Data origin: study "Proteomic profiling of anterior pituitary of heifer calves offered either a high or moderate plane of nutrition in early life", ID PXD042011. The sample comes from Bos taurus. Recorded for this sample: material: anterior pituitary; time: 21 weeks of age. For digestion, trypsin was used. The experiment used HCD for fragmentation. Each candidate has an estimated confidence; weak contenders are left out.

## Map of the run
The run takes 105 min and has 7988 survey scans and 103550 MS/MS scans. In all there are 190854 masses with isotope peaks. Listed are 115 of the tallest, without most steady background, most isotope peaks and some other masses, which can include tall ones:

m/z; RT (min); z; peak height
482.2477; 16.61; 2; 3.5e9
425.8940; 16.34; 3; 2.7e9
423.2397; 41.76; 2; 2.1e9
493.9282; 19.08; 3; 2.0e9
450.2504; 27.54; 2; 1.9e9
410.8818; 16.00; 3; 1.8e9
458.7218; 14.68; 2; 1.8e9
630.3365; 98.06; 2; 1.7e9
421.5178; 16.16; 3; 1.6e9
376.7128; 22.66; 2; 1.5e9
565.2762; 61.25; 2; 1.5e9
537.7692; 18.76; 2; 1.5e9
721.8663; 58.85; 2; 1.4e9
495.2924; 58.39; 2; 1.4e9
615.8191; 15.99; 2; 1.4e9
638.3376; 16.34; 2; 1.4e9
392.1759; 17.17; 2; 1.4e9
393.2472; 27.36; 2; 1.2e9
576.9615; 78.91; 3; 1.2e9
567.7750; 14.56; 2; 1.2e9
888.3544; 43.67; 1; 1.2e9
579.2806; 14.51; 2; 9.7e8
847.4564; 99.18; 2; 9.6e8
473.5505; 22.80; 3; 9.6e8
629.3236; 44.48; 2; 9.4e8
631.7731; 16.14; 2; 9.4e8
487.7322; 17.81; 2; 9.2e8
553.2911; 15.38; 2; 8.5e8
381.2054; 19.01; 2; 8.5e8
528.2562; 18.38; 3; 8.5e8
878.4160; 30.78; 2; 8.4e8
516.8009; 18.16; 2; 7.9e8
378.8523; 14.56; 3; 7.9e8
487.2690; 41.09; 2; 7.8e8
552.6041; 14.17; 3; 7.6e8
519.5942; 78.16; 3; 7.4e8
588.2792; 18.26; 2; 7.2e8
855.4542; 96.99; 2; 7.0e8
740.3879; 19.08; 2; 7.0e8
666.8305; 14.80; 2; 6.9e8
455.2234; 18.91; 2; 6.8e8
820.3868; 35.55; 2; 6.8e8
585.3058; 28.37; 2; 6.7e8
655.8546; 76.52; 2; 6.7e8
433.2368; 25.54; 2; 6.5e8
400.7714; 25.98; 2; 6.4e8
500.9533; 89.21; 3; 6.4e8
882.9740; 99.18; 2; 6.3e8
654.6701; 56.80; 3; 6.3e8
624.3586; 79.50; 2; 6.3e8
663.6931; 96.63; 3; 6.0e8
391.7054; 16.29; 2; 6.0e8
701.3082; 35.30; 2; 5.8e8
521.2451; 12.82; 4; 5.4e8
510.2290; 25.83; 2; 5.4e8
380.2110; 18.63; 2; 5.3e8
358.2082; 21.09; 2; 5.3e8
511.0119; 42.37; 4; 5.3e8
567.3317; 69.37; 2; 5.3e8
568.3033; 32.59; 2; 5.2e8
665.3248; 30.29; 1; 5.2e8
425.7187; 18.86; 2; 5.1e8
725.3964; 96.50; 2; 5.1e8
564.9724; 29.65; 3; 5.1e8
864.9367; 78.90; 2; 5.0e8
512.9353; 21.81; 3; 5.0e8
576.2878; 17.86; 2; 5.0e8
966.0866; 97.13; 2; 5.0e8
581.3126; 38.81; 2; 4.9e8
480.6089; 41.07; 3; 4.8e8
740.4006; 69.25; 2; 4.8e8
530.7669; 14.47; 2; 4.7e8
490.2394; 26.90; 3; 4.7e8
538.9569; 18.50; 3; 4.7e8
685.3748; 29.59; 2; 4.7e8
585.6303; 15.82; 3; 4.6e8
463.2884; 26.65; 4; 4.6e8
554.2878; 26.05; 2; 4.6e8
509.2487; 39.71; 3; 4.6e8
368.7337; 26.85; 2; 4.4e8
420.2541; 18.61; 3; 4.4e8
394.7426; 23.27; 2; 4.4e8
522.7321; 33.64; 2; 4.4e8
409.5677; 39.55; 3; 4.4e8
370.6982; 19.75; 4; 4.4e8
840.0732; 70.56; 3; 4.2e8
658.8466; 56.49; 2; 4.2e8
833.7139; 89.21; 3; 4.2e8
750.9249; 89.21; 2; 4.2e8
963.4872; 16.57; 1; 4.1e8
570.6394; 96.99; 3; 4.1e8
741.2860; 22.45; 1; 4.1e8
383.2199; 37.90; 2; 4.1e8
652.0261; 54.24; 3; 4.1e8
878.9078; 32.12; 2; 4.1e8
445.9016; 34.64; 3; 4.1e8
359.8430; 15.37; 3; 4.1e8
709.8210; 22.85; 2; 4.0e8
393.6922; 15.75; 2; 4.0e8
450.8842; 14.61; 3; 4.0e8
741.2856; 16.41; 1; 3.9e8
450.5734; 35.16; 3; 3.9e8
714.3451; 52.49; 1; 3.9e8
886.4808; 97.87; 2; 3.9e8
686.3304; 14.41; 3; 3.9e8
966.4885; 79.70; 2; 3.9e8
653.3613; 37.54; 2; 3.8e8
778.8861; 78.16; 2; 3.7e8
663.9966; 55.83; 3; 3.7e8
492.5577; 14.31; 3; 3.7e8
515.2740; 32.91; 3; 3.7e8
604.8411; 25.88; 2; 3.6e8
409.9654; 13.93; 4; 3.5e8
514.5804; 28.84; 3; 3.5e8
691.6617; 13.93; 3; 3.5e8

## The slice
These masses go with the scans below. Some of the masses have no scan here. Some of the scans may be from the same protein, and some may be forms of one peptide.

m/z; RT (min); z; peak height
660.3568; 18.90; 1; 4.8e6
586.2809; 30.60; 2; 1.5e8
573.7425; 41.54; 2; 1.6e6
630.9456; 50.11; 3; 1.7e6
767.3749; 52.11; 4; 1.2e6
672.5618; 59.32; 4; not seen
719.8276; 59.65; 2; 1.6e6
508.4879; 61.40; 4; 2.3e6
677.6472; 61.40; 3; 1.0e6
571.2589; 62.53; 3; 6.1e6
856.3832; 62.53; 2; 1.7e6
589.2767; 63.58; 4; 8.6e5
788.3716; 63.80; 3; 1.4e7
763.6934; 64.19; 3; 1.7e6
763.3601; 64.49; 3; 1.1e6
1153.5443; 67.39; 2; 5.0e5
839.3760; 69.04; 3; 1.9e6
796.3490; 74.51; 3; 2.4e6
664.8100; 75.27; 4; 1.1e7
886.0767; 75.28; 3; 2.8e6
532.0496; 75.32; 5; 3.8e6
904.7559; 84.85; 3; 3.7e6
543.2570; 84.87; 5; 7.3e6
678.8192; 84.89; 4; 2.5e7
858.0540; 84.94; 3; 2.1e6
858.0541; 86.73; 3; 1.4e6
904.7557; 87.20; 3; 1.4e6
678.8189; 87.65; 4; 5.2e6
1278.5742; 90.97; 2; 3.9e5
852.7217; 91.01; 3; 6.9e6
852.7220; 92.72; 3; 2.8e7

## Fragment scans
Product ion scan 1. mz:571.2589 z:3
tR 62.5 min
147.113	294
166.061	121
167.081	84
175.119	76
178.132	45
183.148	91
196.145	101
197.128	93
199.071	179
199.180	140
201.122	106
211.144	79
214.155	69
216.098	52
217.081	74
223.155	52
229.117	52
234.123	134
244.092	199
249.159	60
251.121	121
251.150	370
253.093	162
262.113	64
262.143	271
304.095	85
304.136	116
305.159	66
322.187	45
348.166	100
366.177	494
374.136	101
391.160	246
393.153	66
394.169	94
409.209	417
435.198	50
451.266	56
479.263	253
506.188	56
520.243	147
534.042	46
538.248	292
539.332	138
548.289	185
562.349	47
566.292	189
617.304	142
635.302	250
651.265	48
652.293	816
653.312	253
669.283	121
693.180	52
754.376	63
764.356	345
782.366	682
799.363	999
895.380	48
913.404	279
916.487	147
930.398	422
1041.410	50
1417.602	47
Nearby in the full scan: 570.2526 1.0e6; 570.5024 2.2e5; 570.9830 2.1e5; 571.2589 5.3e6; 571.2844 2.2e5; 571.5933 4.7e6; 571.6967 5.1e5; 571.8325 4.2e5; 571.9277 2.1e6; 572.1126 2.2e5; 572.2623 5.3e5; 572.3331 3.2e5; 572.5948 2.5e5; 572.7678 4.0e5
Annotated peaks:
- 147.113: y1 +K
- 262.143: y2 +D
- 409.209: y3 +F
- 538.248: y4 +E
- 652.293: y5 +N
- 799.363: y6 +F
- 930.398: y7 +M
- 251.150: b2 +IH
- 366.177: b3 +D
- 479.263: b4 +L
- 566.292: b5 +S
- 782.366: b7 +SE
- 913.404: b8 +M
- 520.243: y4-H2O
- 348.166: b3-H2O
- 548.289: b5-H2O
- 764.356: b7-H2O
- 223.155: a2
- 451.266: a4
- 754.376: a7
- 199.071: internal SE-H2O
- 201.122: internal LS
- 216.098: internal NE-CO
- 217.081: internal SE
- 229.117: internal DL
- 244.092: internal NE
- 253.093: internal HD
- 391.160: internal FNE
- 506.188: internal NEFD
Best candidate: IHDLSSEMFNEFDK (0.99)

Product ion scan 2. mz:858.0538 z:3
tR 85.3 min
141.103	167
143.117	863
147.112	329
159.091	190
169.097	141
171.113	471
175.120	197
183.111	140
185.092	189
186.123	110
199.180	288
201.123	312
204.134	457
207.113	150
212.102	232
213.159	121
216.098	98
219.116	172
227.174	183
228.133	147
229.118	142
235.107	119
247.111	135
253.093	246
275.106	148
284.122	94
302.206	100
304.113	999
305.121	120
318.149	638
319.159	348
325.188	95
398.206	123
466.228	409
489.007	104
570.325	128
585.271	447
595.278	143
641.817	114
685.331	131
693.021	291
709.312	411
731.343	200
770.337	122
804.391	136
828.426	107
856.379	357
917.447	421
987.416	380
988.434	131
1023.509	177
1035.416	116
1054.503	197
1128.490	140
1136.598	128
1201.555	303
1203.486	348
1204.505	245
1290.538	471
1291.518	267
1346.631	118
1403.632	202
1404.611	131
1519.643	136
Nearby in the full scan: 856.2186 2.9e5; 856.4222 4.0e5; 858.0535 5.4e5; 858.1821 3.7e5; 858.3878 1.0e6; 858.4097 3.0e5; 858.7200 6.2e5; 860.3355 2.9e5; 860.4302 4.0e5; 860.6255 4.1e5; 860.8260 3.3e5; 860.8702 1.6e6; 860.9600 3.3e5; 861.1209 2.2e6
Annotated peaks:
- 204.134: y1 +K[+57.0215]
- 319.159: y2 +D
- 466.228: y3 +F
- 595.278: y4 +E
- 709.312: y5 +N
- 856.379: y6 +F
- 987.416: y7 +M
- 1203.486: y9 +SE
- 1290.538: y10 +S
- 1403.632: y11 +L
- 171.113: b2 +AV
- 318.149: b3 +M[+15.9949]
- 917.447: b8
- 1054.503: b9 +H
- 585.271: b10 2+ +D
- 641.817: b11 2+ +L
- 685.331: b12 2+ +S
- 186.123: y1-H2O
- 143.117: a2
- 183.111: internal LS-H2O
- 201.123: internal LS
- 219.116: internal VM[+15.9949]-CO
- 229.118: internal DL
- 247.111: internal VM[+15.9949]
- 253.093: internal HD
- 304.113: internal SSE
Best candidate: AVM[+15.9949]VSHYIHDLSSEMFNEFDK[+57.0215] (0.70); or AVM[+15.9949]VSHYIHDLSSEMFNEFD[+57.0215]K (0.05)

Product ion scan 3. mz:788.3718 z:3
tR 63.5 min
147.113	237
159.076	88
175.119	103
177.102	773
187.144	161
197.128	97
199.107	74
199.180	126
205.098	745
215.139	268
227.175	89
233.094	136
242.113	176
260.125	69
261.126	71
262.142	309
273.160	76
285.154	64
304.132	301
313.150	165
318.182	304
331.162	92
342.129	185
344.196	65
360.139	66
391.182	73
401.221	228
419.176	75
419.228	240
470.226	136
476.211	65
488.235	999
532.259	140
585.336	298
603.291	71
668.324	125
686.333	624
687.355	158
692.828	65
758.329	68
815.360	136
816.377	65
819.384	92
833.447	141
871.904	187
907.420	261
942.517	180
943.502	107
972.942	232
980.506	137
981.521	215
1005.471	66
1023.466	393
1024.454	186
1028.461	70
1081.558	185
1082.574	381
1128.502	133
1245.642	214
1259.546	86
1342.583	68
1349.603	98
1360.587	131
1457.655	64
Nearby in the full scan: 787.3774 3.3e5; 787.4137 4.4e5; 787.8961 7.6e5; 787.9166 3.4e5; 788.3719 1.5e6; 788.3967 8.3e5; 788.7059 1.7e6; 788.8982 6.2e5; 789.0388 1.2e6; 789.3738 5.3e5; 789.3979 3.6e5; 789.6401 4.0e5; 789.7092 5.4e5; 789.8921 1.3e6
Annotated peaks:
- 147.113: y1 +K
- 262.142: y2 +D
- 391.182: y3 +E
- 488.235: y4 +P
- 686.333: y6 +PT
- 815.360: y14 2+
- 871.904: y15 2+ +L
- 907.420: y16 2+ +A
- 972.942: y17 2+ +M
- 1023.466: y18 2+ +T
- 205.098: b2 +GF
- 318.182: b3 +I
- 419.228: b4 +T
- 470.226: y4-H2O
- 668.324: y6-H2O
- 401.221: b4-H2O
- 532.259: b5-H2O
- 603.291: b6-H2O
- 177.102: a2
- 187.144: internal IT-CO
- 197.128: internal IT-H2O
- 199.107: internal PT
- 215.139: internal IT
- 233.094: internal TM
- 304.132: internal TMA
- 342.129: internal PED
Best candidate: GFITMALNSC[+57.0215]H[+57.0215]TSSLPTPEDK (0.65)

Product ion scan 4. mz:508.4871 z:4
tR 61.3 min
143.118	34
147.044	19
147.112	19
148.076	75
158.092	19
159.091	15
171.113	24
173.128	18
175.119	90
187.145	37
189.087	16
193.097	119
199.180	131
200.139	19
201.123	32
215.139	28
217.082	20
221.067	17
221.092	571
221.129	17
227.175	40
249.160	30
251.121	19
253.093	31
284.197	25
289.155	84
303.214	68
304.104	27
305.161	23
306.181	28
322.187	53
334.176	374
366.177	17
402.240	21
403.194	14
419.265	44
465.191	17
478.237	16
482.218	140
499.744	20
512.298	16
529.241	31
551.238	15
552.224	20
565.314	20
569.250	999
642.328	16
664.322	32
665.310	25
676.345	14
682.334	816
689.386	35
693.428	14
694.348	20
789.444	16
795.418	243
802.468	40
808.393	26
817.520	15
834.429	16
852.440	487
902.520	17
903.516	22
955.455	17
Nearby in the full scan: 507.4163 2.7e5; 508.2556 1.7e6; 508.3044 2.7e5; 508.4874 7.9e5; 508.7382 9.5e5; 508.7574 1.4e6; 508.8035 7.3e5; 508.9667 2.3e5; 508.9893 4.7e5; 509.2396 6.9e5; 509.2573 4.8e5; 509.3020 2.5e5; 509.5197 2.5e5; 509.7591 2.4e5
Annotated peaks:
- 175.119: y1 +R
- 303.214: y2 +K
- 565.314: y4 +FD
- 694.348: y5 +E
- 808.393: y6 +N
- 955.455: y7 +F
- 478.237: y7 2+
- 529.241: b4
- 642.328: b5 +L
- 158.092: y1-NH3
- 676.345: y5-H2O
- 249.160: a2
Best candidate: YIHDLSSEMFNEFDKR (0.90)

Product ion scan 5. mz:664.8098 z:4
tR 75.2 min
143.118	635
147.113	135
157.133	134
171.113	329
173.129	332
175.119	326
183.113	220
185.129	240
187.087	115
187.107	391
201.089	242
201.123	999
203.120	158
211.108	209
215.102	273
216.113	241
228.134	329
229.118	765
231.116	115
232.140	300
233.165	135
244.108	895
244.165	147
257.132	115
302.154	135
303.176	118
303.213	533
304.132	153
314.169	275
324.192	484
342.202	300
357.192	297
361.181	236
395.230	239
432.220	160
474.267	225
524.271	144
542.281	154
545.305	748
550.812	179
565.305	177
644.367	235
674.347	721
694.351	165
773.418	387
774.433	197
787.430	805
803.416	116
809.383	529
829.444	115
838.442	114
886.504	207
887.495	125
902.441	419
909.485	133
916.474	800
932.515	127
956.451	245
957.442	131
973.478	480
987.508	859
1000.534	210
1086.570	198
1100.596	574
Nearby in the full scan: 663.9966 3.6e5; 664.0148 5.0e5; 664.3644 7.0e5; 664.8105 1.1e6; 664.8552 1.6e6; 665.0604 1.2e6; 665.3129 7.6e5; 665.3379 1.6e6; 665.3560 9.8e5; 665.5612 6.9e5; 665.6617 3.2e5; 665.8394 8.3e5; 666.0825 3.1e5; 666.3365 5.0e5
Compared with scan 4, this peptide measures about 625.29 Da heavier. The peaks in common include scan 4's y1, y2, y4 and y5.
Annotated peaks:
- 175.119: y1 +R
- 303.213: y2 +K
- 565.305: y4 +FD
- 694.351: y5 +E
- 809.383: y6 +N[+0.9840]
- 956.451: y7 +F
- 171.113: b2 +AV
- 302.154: b3 +M
- 143.118: a2
Best candidate: AVMVSHYIHDLSSEMFN[+0.9840]EFDKR (0.90)

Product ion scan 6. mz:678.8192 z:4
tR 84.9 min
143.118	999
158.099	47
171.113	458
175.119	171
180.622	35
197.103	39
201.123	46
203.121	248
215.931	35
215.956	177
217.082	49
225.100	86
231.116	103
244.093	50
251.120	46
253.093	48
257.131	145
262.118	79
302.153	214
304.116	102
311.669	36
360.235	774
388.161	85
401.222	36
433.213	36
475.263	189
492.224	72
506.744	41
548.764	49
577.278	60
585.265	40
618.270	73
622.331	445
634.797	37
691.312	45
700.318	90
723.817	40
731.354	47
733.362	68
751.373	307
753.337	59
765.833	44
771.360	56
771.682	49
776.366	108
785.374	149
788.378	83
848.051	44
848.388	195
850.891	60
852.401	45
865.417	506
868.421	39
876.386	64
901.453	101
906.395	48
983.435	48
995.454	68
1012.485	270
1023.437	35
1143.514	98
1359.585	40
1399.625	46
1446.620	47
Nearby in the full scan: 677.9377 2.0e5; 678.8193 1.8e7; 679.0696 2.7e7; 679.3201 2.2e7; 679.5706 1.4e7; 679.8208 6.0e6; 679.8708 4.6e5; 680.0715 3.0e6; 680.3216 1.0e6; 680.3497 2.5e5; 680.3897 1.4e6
Compared with scan 5, this peptide measures about 56.04 Da heavier. Recurring here: scan 5's b2, b3 and y1. Moved by the same mass: scan 5's y6 to 865.417, y7 to 1012.485.
Annotated peaks:
- 175.119: y1 +R
- 360.235: y2 +K[+57.0215]
- 180.622: y2 2+
- 475.263: y3 +D
- 622.331: y4 +F
- 311.669: y4 2+
- 751.373: y5 +E
- 865.417: y6 +N
- 433.213: y6 2+
- 1012.485: y7 +F
- 506.744: y7 2+
- 1143.514: y8 +M
- 1359.585: y10 +SE
- 1446.620: y11 +S
- 723.817: y11 2+
- 906.395: y14 2+ +HDL
- 771.360: y18 3+
- 848.051: y20 3+ +MV
- 171.113: b2 +AV
- 302.153: b3 +M
- 401.222: b4 +V
- 788.378: b7 +SHY
- 901.453: b8 +I
- 577.278: b10 2+ +HD
- 785.374: b14 2+
- 850.891: b15 2+ +M
- 733.362: y5-H2O
- 848.388: y6-NH3
- 995.454: y7-NH3
- 776.366: b14-H2O 2+
- 143.118: a2
- 197.103: internal SH-CO
- 201.123: internal LS
- 203.121: internal VM-CO
- 217.082: internal SE
- 225.100: internal SH
- 231.116: internal VM
- 244.093: internal NE
- 253.093: internal HD
- 262.118: internal FN
- 304.116: internal SSE
- 388.161: internal SHY
Best candidate: AVMVSHYIHDLSSEMFNEFDK[+57.0215]R (0.90)

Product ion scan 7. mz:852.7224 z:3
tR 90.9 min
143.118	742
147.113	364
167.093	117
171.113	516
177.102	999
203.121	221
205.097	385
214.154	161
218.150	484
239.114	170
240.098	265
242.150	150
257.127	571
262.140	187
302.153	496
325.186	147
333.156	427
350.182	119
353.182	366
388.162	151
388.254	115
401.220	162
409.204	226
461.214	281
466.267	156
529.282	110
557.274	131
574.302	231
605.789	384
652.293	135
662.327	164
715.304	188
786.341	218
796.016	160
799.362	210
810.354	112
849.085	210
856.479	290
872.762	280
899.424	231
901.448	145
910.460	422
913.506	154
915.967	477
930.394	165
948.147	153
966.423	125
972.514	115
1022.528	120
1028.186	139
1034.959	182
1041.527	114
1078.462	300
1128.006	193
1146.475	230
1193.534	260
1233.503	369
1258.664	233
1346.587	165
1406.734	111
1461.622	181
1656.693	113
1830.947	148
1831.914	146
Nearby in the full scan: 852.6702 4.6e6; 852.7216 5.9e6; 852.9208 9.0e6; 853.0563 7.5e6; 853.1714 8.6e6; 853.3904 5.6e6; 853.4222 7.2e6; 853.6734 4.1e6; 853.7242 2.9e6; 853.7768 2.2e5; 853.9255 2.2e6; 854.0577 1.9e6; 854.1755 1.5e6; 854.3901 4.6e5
Against scan 6, the neutral mass is about 156.10 Da lighter. Recurring here: scan 6's b2, b3, b4 and b8. Moved by the same mass, divided by the ion's charge: scan 6's y20 3+ to 796.016 (y19 3+ here).
Annotated peaks:
- 147.113: y1 +K
- 262.140: y2 +D
- 409.204: y3 +F
- 652.293: y5 +NE
- 799.362: y6 +F
- 930.394: y7 +M
- 1146.475: y9 +SE
- 1233.503: y10 +S
- 1346.587: y11 +L
- 1461.622: y12 +D
- 966.423: y15 2+ +YIH[+57.0215]
- 1034.959: y16 2+ +H
- 1078.462: y17 2+ +S
- 1128.006: y18 2+ +V
- 1193.534: y19 2+ +M
- 796.016: y19 3+
- 171.113: b2 +AV
- 302.153: b3 +M
- 401.220: b4 +V
- 901.448: b8
- 605.789: b10 2+ +H[+57.0215]D
- 662.327: b11 2+ +L
- 143.118: a2
- 388.162: internal SHY
Best candidate: AVMVSHYIH[+57.0215]DLSSEMFNEFDK (0.85)

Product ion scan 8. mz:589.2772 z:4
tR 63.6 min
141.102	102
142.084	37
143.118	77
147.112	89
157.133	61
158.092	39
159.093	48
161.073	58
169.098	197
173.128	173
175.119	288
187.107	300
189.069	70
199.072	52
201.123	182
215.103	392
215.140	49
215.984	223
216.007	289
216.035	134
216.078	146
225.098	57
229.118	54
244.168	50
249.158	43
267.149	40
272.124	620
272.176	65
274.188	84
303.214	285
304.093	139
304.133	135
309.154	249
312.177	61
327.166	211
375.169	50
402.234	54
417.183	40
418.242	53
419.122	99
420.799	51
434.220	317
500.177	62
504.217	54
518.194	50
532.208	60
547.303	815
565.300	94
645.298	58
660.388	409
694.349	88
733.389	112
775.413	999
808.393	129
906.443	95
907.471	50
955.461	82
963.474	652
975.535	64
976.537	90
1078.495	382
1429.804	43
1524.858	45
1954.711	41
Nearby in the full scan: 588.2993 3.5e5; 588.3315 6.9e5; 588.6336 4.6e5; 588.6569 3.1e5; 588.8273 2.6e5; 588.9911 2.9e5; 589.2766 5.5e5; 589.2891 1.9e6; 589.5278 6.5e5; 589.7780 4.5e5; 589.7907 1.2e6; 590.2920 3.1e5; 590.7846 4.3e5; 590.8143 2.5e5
Compared with scan 4, this peptide measures about 323.16 Da heavier. Recurring here: scan 4's y1, y2, y5, y6 and y7.
Annotated peaks:
- 175.119: y1 +R
- 303.214: y2 +K
- 418.242: y3 +D
- 694.349: y5 +EF
- 808.393: y6 +N
- 955.461: y7 +F
- 187.107: b2 +VS
- 158.092: y1-NH3
- 547.303: y4-H2O
- 169.098: b2-H2O
Best candidate: VSHYIHDLSSEMFNEFDKR (0.90)

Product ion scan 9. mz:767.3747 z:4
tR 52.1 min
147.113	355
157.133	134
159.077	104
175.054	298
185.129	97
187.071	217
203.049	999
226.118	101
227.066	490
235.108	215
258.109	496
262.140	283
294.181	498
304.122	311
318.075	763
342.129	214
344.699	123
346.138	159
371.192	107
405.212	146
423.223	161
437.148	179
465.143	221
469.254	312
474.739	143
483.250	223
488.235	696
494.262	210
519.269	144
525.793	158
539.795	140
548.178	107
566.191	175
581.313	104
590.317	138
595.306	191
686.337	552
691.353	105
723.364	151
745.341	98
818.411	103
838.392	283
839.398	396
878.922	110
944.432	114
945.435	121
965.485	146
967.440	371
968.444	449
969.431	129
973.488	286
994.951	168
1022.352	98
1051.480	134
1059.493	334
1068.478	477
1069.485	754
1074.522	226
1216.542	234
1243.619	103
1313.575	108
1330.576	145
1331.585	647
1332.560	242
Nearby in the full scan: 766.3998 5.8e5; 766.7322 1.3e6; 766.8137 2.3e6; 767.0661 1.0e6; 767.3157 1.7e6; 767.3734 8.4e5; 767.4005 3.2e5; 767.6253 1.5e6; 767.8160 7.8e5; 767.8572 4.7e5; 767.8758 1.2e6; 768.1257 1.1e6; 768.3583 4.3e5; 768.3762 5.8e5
Annotated peaks:
- 147.113: y1 +K
- 262.140: y2 +D
- 488.235: y4 +PE
- 686.337: y6 +PT
- 973.488: y9 +SSL
- 1074.522: y10 +T
- 878.922: y16 2+
- 944.432: y17 2+ +M
- 994.951: y18 2+ +T
- 1051.480: y19 2+ +I
- 519.269: b4
- 818.411: b7 +GK[+57.0215]G
- 965.485: b8 +F
- 483.250: b8 2+
- 539.795: b9 2+ +I
- 590.317: b10 2+ +T
- 691.353: b12 2+ +MA
- 474.739: b8-NH3 2+
- 581.313: b10-H2O 2+
- 342.129: internal PED
Best candidate: RYAQGK[+57.0215]GFITMALNSC[+57.0215]HTSSLPTPEDK (0.70)

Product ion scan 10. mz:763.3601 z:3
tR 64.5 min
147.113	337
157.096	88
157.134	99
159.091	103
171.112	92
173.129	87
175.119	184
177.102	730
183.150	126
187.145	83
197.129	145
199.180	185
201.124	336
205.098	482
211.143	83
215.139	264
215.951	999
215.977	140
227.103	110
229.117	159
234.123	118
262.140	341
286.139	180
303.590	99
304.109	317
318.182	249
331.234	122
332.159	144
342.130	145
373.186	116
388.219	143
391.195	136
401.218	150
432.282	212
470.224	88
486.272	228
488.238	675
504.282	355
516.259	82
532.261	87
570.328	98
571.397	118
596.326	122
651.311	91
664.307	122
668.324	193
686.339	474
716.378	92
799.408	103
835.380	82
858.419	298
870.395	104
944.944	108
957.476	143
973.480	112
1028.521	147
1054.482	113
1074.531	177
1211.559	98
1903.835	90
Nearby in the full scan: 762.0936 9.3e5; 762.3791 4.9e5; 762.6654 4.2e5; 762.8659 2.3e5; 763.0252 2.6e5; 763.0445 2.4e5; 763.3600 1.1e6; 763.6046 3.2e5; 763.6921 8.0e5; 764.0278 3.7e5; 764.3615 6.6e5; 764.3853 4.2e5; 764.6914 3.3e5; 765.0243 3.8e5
Annotated peaks:
- 147.113: y1 +K
- 262.140: y2 +D
- 488.238: y4 +PE
- 686.339: y6 +PT
- 799.408: y7 +L
- 973.480: y9 +SS
- 1074.531: y10 +T
- 205.098: b2 +GF
- 318.182: b3 +I
- 401.218: b4 +T[-18.0106]
- 532.261: b5 +M
- 716.378: b7 +AL
- 470.224: y4-H2O
- 286.139: y5-H2O 2+
- 668.324: y6-H2O
- 870.395: y16-NH3 2+
- 177.102: a2
- 342.130: internal PED
Best candidate: GFIT[-18.0106]MALNSC[+57.0215]HTSSLPTPEDK (0.45); or GFITMALNS[-18.0106]C[+57.0215]HTSSLPTPEDK (0.40)

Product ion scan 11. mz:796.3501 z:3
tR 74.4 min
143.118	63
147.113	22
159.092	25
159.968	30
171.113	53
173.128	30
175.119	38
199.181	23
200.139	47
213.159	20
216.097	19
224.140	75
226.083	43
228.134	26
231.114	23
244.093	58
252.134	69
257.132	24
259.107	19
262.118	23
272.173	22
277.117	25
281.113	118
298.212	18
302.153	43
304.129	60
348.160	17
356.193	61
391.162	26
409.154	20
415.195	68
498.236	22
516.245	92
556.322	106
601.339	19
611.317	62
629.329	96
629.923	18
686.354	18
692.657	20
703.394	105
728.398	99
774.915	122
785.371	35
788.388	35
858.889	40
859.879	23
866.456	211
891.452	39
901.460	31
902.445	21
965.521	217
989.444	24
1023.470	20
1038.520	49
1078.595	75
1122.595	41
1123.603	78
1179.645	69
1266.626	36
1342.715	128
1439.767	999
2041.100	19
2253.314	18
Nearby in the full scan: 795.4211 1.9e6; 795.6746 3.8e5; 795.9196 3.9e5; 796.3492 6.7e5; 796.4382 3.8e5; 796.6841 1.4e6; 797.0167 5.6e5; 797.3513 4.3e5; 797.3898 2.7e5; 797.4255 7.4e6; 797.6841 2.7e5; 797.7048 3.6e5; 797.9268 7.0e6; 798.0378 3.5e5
Relative to scan 7, this peptide measures about 169.12 Da lighter. Recurring here: that scan's b2, b3 and b8.
Annotated peaks:
- 281.113: y2 +FD
- 171.113: b2 +AV
- 302.153: b3 +M
- 901.460: b8
- 1038.520: b9 +H
- 1266.626: b11 +DL
- 785.371: b14 2+ +SSE
- 858.889: b15 2+ +M[+15.9949]
- 989.444: b17 2+ +FN
- 143.118: a2
Best candidate: AVMVSHYIHDLSSEM[+15.9949]FNEFD (0.90)

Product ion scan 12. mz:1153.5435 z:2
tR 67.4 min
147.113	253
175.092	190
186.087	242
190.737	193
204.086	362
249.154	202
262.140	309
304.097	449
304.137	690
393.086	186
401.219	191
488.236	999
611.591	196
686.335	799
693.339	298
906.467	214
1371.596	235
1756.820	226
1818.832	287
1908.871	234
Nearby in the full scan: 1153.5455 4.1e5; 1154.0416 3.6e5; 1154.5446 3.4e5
Annotated peaks:
- 147.113: y1 +K
- 262.140: y2 +D
- 488.236: y4 +PE
- 686.335: y6 +PT
- 1756.820: y16
- 1818.832: b17
- 401.219: b4-H2O
Best candidate: GFITMALNSC[+57.0215]HTSSLPTPEDK (0.90)

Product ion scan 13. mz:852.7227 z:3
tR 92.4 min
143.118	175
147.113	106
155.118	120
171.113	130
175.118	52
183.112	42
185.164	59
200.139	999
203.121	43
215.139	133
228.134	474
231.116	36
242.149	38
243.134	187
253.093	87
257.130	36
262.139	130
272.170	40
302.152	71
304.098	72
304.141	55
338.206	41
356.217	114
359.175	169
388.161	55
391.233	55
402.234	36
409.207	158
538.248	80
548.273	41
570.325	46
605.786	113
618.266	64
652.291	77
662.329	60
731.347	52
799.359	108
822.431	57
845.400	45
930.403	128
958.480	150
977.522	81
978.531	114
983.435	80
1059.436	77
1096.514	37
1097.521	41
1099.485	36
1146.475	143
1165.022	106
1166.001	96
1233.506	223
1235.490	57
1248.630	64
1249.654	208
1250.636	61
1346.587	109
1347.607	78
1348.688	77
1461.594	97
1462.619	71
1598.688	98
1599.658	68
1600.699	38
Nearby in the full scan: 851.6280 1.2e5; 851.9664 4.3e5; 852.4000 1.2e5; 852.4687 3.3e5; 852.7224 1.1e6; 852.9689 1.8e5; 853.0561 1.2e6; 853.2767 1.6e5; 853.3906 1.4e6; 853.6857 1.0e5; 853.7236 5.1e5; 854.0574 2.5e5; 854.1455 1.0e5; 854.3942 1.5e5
Same precursor as scan 7, but 2 min later. A modification may sit on another residue here, which would move the fragments between the two sites. Shared peaks include scan 7's y2, y3, y5, y6, y7, y9, y10 and y11.
Annotated peaks:
- 147.113: y1 +K
- 262.139: y2 +D
- 409.207: y3 +F
- 538.248: y4 +E
- 652.291: y5 +N
- 799.359: y6 +F
- 930.403: y7 +M
- 1059.436: y8 +E
- 1146.475: y9 +S
- 1233.506: y10 +S
- 1346.587: y11 +L
- 1598.688: y13 +HD
- 1099.485: y18 2+
- 1165.022: y19 2+ +M
- 228.134: b2 +[+57.0215]-AV
- 359.175: b3 +M
- 845.400: b7
- 958.480: b8 +I
- 548.273: b9 2+ +H
- 605.786: b10 2+ +D
- 662.329: b11 2+ +L
- 200.139: a2
- 203.121: internal VM-CO
- 231.116: internal VM
- 253.093: internal HD
- 388.161: internal SHY
Best candidate: [+57.0215]-AVMVSHYIHDLSSEMFNEFDK (0.70)

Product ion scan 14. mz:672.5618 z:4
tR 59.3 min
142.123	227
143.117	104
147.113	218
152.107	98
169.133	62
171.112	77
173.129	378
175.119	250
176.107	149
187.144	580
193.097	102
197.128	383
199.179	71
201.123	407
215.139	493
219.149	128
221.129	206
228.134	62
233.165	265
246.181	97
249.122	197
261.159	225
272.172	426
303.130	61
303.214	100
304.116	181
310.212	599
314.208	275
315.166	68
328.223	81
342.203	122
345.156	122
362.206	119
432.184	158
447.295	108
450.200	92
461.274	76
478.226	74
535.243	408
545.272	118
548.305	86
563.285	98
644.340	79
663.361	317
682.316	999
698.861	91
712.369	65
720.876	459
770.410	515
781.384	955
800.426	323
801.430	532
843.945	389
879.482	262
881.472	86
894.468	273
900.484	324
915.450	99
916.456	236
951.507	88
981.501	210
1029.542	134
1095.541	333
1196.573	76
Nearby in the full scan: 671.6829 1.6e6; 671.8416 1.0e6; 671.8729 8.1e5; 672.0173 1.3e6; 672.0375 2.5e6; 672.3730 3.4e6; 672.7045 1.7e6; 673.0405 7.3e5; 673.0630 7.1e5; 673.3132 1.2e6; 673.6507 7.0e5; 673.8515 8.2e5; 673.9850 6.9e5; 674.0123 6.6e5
Against scan 5, the neutral mass is about 31.01 Da heavier. Shared peaks include that scan's b2, y1 and y2.
Annotated peaks:
- 175.119: y1 +R
- 303.214: y2 +K
- 478.226: y7 2+
- 171.112: b2 +AV
- 143.117: a2
Best candidate: AVM[+15.9949]VSHYIHDLSSEM[+15.9949]FNEFDKR (0.60)

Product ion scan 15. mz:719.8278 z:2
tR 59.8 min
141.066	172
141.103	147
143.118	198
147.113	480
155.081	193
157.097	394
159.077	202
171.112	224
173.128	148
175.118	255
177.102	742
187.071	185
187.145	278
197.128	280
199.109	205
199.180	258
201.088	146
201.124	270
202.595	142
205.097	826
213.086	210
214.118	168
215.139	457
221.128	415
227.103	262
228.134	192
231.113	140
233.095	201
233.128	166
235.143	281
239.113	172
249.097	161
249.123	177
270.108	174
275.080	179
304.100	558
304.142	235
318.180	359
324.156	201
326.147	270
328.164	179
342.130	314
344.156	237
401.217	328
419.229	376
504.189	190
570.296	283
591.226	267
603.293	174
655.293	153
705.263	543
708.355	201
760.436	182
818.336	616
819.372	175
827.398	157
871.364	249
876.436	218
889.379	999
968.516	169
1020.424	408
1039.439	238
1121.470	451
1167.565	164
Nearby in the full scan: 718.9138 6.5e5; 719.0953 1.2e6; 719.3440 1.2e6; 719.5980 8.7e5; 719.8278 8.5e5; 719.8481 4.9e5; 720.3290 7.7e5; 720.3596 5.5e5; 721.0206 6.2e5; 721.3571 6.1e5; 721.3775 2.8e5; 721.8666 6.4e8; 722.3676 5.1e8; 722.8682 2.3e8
Annotated peaks:
- 344.156: y3 +HTS
- 504.189: y4 +C[+57.0215]
- 591.226: y5 +S
- 705.263: y6 +N
- 889.379: y8 +AL
- 1020.424: y9 +M
- 1121.470: y10 +T
- 205.097: b2 +GF
- 318.180: b3 +I
- 419.229: b4 +T
- 326.147: y3-H2O
- 871.364: y8-H2O
- 401.217: b4-H2O
- 603.293: b6-H2O
- 177.102: a2
Best candidate: GFITMALNSC[+57.0215]HTS (0.99)

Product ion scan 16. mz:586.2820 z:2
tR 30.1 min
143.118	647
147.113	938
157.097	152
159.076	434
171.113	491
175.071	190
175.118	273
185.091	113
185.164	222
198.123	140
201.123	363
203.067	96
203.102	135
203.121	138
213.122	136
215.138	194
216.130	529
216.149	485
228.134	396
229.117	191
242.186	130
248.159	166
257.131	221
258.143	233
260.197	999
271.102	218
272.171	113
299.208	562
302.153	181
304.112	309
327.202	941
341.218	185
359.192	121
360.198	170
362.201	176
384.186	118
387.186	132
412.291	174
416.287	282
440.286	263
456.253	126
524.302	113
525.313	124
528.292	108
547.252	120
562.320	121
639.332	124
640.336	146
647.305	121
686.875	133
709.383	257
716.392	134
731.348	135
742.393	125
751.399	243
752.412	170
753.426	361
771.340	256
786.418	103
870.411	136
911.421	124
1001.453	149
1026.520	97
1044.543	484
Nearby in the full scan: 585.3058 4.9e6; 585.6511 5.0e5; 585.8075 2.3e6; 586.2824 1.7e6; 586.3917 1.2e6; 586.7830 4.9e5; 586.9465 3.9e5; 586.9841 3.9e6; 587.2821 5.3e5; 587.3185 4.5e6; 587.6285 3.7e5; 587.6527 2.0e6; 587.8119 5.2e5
Annotated peaks:
- 271.102: y2 +HD
- 384.186: y3 +I
- 547.252: y4 +Y
- 771.340: y6 +SH
- 870.411: y7 +V
- 1001.453: y8 +M
- 171.113: b2 +AV
- 302.153: b3 +M
- 143.118: a2
Best candidate: AVMVSHYIHD (0.75)

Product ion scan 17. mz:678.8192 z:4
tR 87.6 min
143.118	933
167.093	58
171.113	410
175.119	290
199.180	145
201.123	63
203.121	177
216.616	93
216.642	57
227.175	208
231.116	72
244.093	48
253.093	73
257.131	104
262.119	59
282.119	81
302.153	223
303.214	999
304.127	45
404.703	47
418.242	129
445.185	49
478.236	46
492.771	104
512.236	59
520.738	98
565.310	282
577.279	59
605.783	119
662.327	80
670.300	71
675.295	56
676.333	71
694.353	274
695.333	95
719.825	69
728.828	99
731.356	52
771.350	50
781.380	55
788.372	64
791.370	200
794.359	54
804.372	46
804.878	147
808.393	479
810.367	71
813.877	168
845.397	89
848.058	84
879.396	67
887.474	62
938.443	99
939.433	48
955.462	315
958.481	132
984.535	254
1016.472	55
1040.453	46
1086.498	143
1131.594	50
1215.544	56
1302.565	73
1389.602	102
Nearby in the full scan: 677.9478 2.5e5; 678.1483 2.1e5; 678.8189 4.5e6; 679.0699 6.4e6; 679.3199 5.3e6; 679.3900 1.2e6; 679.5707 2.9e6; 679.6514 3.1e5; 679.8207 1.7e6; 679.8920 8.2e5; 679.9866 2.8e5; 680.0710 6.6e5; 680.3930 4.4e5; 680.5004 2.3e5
The same precursor as scan 6, but 3 min later. A modification may sit on another residue here, which would move the fragments between the two sites. Recurring here: scan 6's b2, b3, y1, y18 3+ and y20 3+.
Annotated peaks:
- 175.119: y1 +R
- 303.214: y2 +K
- 418.242: y3 +D
- 565.310: y4 +F
- 694.353: y5 +E
- 808.393: y6 +N
- 404.703: y6 2+
- 955.462: y7 +F
- 478.236: y7 2+
- 1086.498: y8 +M
- 1215.544: y9 +E
- 1302.565: y10 +S
- 1389.602: y11 +S
- 771.350: y18 3+
- 804.372: y19 3+ +V
- 848.058: y20 3+ +M
- 171.113: b2 +AV
- 302.153: b3 +M
- 845.397: b7
- 958.481: b8 +I
- 605.783: b10 2+ +HD
- 662.327: b11 2+ +L
- 813.877: b14 2+ +SSE
- 879.396: b15 2+ +M
- 676.333: y5-H2O
- 791.370: y6-NH3
- 938.443: y7-NH3
- 804.878: b14-H2O 2+
- 143.118: a2
- 201.123: internal LS
- 203.121: internal VM-CO
- 231.116: internal VM
- 244.093: internal NE
- 253.093: internal HD
- 262.119: internal FN
- 282.119: internal SH[+57.0215]
- 445.185: internal SH[+57.0215]Y
Best candidate: AVMVSH[+57.0215]YIHDLSSEMFNEFDKR (0.60); or AVMVSHYIH[+57.0215]DLSSEMFNEFDKR (0.05)

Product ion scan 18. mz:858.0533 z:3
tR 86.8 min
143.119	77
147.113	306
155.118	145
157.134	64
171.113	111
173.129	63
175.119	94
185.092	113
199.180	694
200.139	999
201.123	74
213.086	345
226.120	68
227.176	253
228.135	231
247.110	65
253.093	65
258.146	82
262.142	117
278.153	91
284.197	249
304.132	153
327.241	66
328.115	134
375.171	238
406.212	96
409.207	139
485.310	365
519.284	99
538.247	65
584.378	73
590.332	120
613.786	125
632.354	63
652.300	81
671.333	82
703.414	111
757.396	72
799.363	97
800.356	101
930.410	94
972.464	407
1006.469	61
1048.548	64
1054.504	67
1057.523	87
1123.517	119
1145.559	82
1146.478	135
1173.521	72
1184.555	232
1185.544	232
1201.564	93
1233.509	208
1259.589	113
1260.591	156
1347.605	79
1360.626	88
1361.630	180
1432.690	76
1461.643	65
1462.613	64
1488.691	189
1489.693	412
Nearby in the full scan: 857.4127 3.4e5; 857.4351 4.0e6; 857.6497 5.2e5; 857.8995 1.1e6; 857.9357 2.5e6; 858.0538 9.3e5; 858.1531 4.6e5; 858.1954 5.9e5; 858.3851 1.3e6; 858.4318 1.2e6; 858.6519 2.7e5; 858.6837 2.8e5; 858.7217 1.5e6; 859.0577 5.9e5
Compared with scan 7, the neutral mass is about 15.99 Da heavier. The peaks in common include that scan's y2, y3, y5, y6, y7, y9, y10 and y12. Shifted by that mass, divided by the ion's charge: that scan's b10 2+ to 613.786.
Annotated peaks:
- 147.113: y1 +K
- 262.142: y2 +D
- 409.207: y3 +F
- 538.247: y4 +E
- 652.300: y5 +N
- 799.363: y6 +F
- 930.410: y7 +M
- 1146.478: y9 +SE
- 1233.509: y10 +S
- 1461.643: y12 +DL
- 228.135: b2 +[+57.0215]-AV
- 375.171: b3 +M[+15.9949]
- 613.786: b10 2+
- 200.139: a2
Best candidate: [+57.0215]-AVM[+15.9949]VSHYIHDLSSEMFNEFDK (0.65)

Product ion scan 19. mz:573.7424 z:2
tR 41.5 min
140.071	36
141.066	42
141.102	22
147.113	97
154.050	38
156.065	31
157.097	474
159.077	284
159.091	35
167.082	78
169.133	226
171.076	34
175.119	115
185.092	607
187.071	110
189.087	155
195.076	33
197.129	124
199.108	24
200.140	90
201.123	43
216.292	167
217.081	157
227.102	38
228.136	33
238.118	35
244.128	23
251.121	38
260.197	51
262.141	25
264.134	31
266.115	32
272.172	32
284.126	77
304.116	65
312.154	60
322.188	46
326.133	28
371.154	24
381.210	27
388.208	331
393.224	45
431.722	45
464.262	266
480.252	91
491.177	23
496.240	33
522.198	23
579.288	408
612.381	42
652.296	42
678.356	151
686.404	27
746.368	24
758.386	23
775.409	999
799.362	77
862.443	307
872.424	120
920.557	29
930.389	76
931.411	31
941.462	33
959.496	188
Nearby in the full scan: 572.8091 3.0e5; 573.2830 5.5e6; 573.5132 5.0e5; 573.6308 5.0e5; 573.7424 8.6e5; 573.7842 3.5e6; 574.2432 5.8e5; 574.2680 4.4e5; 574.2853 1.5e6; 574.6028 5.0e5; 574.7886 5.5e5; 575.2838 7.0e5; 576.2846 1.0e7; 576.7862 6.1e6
Relative to scan 1, this peptide measures about 565.28 Da lighter. Recurring here: scan 1's y1, y2, y5, y6 and y7. Moved by the same mass: scan 1's b7 to 217.081 (b2 here).
Annotated peaks:
- 147.113: y1 +K
- 262.141: y2 +D
- 652.296: y5 +NEF
- 799.362: y6 +F
- 930.389: y7 +M
- 217.081: b2 +SE
- 244.128: y2-H2O
- 189.087: a2
Best candidate: SEMFNEFDK (0.75)

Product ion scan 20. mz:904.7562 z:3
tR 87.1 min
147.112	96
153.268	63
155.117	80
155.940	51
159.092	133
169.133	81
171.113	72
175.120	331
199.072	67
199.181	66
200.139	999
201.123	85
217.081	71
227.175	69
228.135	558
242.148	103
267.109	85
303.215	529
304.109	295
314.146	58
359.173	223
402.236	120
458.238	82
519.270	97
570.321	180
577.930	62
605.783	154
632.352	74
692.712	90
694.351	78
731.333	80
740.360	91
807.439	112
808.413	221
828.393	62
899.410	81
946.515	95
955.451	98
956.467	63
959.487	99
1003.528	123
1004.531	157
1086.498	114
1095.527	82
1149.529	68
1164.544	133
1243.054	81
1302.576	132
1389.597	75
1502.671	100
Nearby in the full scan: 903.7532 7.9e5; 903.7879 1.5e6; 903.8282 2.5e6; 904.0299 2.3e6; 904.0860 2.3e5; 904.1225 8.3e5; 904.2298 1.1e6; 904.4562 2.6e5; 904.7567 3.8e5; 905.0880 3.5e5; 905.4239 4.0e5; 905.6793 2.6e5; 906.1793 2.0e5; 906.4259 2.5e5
Compared with scan 5, the neutral mass is about 56.04 Da heavier. The peaks in common include scan 5's y1, y2 and y5.
Annotated peaks:
- 175.120: y1 +R
- 303.215: y2 +K
- 694.351: y5 +EFD
- 955.451: y7 +FN
- 1086.498: y8 +M
- 1302.576: y10 +SE
- 1389.597: y11 +S
- 1502.671: y12 +L
- 1243.054: y20 2+
- 228.135: b2 +[+57.0215]-AV
- 359.173: b3 +M
- 458.238: b4 +V
- 1095.527: b9
- 605.783: b10 2+ +D
- 740.360: b13-H2O 2+
- 200.139: a2
- 199.072: internal SE-H2O
- 201.123: internal LS
- 217.081: internal SE
- 304.109: internal SSE
Best candidate: [+57.0215]-AVMVSHYIHDLSSEMFNEFDKR (0.70)

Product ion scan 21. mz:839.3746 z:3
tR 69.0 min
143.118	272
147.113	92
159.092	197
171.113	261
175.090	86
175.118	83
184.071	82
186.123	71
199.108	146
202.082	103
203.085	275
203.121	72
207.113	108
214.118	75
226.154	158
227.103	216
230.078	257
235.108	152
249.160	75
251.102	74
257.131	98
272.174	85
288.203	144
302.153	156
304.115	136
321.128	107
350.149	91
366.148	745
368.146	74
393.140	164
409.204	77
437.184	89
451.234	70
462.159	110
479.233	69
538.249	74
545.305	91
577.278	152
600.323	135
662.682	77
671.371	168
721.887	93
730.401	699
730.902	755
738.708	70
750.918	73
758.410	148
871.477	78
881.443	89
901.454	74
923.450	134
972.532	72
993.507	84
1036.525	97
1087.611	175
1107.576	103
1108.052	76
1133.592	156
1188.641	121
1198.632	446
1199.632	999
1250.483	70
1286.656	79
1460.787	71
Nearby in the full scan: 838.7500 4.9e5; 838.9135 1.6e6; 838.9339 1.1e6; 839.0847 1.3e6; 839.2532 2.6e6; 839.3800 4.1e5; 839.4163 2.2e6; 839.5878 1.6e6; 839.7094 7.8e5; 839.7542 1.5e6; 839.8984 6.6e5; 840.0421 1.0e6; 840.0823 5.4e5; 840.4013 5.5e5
Relative to scan 7, the neutral mass is about 40.04 Da lighter. Shared peaks include that scan's b2, b3, b8, y1 and y3.
Annotated peaks:
- 147.113: y1 +K
- 409.204: y3 +FD
- 538.249: y4 +E
- 1250.483: y10
- 171.113: b2 +AV
- 302.153: b3 +M
- 901.454: b8
- 451.234: b8 2+
- 577.278: b10 2+ +HD
- 143.118: a2
Best candidate: AVMVSHYIHDLSSEM[+15.9949]FN[+0.9840]EFDK (0.80)

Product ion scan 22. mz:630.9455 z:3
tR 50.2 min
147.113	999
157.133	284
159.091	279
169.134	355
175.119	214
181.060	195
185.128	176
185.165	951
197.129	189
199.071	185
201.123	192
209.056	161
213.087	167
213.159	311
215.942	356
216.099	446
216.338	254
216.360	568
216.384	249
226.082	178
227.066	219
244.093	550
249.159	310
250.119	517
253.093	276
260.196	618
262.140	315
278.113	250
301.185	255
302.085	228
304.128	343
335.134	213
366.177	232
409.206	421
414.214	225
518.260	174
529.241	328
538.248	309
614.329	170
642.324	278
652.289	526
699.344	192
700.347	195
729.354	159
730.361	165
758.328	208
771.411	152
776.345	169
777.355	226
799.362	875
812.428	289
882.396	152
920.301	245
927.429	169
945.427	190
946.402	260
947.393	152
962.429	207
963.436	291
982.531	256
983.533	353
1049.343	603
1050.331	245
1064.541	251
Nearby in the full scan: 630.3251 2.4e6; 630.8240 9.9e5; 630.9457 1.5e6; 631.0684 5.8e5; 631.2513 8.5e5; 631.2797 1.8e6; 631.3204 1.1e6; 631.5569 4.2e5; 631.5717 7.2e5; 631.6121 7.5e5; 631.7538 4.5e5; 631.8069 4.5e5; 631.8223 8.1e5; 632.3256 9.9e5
Relative to scan 1, this peptide measures about 179.06 Da heavier. The peaks in common include that scan's y1, y2, y3, y4, y5 and y6.
Annotated peaks:
- 147.113: y1 +K
- 262.140: y2 +D
- 409.206: y3 +F
- 538.248: y4 +E
- 652.289: y5 +N
- 799.362: y6 +F
- 946.402: y7 +M[+15.9949]
- 414.214: b3 +YIH
- 529.241: b4 +D
- 642.324: b5 +L
- 729.354: b6 +S
- 945.427: b8 +SE
- 882.396: y7-CH4SO
- 927.429: b8-H2O
- 249.159: a2
- 614.329: a5
- 366.177: internal IHD
Best candidate: YIHDLSSEM[+15.9949]FNEFDK (0.99)

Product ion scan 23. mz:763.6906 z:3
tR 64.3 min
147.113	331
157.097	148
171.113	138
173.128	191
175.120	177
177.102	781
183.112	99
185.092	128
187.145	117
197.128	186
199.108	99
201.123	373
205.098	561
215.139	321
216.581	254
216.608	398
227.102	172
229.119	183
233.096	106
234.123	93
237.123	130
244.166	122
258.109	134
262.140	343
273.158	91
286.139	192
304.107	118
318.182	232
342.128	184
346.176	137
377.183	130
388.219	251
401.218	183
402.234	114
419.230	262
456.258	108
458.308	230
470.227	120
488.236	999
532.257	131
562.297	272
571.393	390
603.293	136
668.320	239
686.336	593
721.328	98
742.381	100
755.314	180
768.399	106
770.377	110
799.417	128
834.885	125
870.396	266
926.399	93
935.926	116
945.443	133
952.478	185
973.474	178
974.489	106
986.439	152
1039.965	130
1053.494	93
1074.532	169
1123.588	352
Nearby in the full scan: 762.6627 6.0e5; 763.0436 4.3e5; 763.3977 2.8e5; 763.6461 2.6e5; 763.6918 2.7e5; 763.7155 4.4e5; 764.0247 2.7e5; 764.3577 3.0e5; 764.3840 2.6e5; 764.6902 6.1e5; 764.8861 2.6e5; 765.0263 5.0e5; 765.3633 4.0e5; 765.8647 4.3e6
Against scan 12, this peptide measures about 17.02 Da lighter. Shared peaks include scan 12's y1, y2, y4 and y6.
Annotated peaks:
- 147.113: y1 +K
- 262.140: y2 +D
- 488.236: y4 +PE
- 686.336: y6 +PT
- 799.417: y7 +L
- 973.474: y9 +SS
- 1074.532: y10 +T
- 834.885: y15 2+
- 870.396: y16 2+ +A
- 935.926: y17 2+ +M
- 986.439: y18 2+ +T
- 205.098: b2 +GF
- 318.182: b3 +I
- 419.230: b4 +T
- 470.227: y4-H2O
- 286.139: y5-H2O 2+
- 668.320: y6-H2O
- 401.218: b4-H2O
- 532.257: b5-H2O
- 603.293: b6-H2O
- 177.102: a2
- 171.113: internal PT-CO
- 173.128: internal SL-CO
- 183.112: internal SL-H2O
- 187.145: internal IT-CO
- 197.128: internal IT-H2O
- 199.108: internal PT
- 201.123: internal SL
- 215.139: internal IT
- 227.102: internal PE
- 233.096: internal TM
- 342.128: internal PED
Best candidate: GFITMALN[-17.0265]SC[+57.0215]HTSSLPTPEDK (0.65)

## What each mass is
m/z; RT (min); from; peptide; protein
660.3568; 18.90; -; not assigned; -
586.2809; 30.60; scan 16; AVMVSHYIHD (uncertain); PRL, if the peptide is right
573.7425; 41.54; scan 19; SEMFNEFDK (uncertain); PRL, if the peptide is right
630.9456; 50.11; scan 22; YIHDLSSEM[+15.9949]FNEFDK; PRL
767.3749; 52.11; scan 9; RYAQGK[+57.0215]GFITMALNSC[+57.0215]HTSSLPTPEDK (uncertain); PRL, if the peptide is right
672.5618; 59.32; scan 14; AVM[+15.9949]VSHYIHDLSSEM[+15.9949]FNEFDKR (uncertain); PRL, if the peptide is right
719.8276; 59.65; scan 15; GFITMALNSC[+57.0215]HTS; PRL
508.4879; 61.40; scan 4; YIHDLSSEMFNEFDKR; PRL
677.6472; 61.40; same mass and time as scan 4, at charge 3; YIHDLSSEMFNEFDKR; PRL
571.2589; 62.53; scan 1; IHDLSSEMFNEFDK; PRL
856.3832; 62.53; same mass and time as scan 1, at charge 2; IHDLSSEMFNEFDK; PRL
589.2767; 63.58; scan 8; VSHYIHDLSSEMFNEFDKR; PRL
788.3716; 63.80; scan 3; GFITMALNSC[+57.0215]H[+57.0215]TSSLPTPEDK (uncertain); PRL, if the peptide is right
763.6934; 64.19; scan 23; GFITMALN[-17.0265]SC[+57.0215]HTSSLPTPEDK (uncertain); PRL, if the peptide is right
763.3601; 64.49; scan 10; GFIT[-18.0106]MALNSC[+57.0215]HTSSLPTPEDK (site uncertain); PRL
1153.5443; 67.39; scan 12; GFITMALNSC[+57.0215]HTSSLPTPEDK; PRL
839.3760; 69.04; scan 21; AVMVSHYIHDLSSEM[+15.9949]FN[+0.9840]EFDK (uncertain); PRL, if the peptide is right
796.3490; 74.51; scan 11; AVMVSHYIHDLSSEM[+15.9949]FNEFD; PRL
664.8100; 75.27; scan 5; AVMVSHYIHDLSSEMFN[+0.9840]EFDKR; PRL
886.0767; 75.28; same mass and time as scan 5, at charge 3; AVMVSHYIHDLSSEMFN[+0.9840]EFDKR; PRL
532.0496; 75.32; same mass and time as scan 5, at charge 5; AVMVSHYIHDLSSEMFN[+0.9840]EFDKR; PRL
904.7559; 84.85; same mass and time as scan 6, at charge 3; AVMVSHYIHDLSSEMFNEFDK[+57.0215]R; PRL
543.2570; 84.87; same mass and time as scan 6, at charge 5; AVMVSHYIHDLSSEMFNEFDK[+57.0215]R; PRL
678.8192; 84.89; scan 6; AVMVSHYIHDLSSEMFNEFDK[+57.0215]R; PRL
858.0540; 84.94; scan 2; AVM[+15.9949]VSHYIHDLSSEMFNEFDK[+57.0215] (uncertain); PRL, if the peptide is right
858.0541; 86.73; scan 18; [+57.0215]-AVM[+15.9949]VSHYIHDLSSEMFNEFDK (uncertain); PRL, if the peptide is right
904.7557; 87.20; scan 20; [+57.0215]-AVMVSHYIHDLSSEMFNEFDKR (uncertain); PRL, if the peptide is right
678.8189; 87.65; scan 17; AVMVSH[+57.0215]YIHDLSSEMFNEFDKR (uncertain); PRL, if the peptide is right
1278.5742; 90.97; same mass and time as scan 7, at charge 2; AVMVSHYIH[+57.0215]DLSSEMFNEFDK; PRL
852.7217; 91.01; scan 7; AVMVSHYIH[+57.0215]DLSSEMFNEFDK; PRL
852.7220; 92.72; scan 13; [+57.0215]-AVMVSHYIHDLSSEMFNEFDK (uncertain); PRL, if the peptide is right

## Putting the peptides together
- Scans 1, 4, 5, 6, 7, 8, 10, 11, 12, 15 and 22: 9 peptides of Prolactin (PRL, P01239). These scans cover residues 52-73 and 79-99 of its 229 residues. Scans 2, 3, 9, 13, 14, 16, 17, 18, 19, 20, 21 and 23 may belong here too.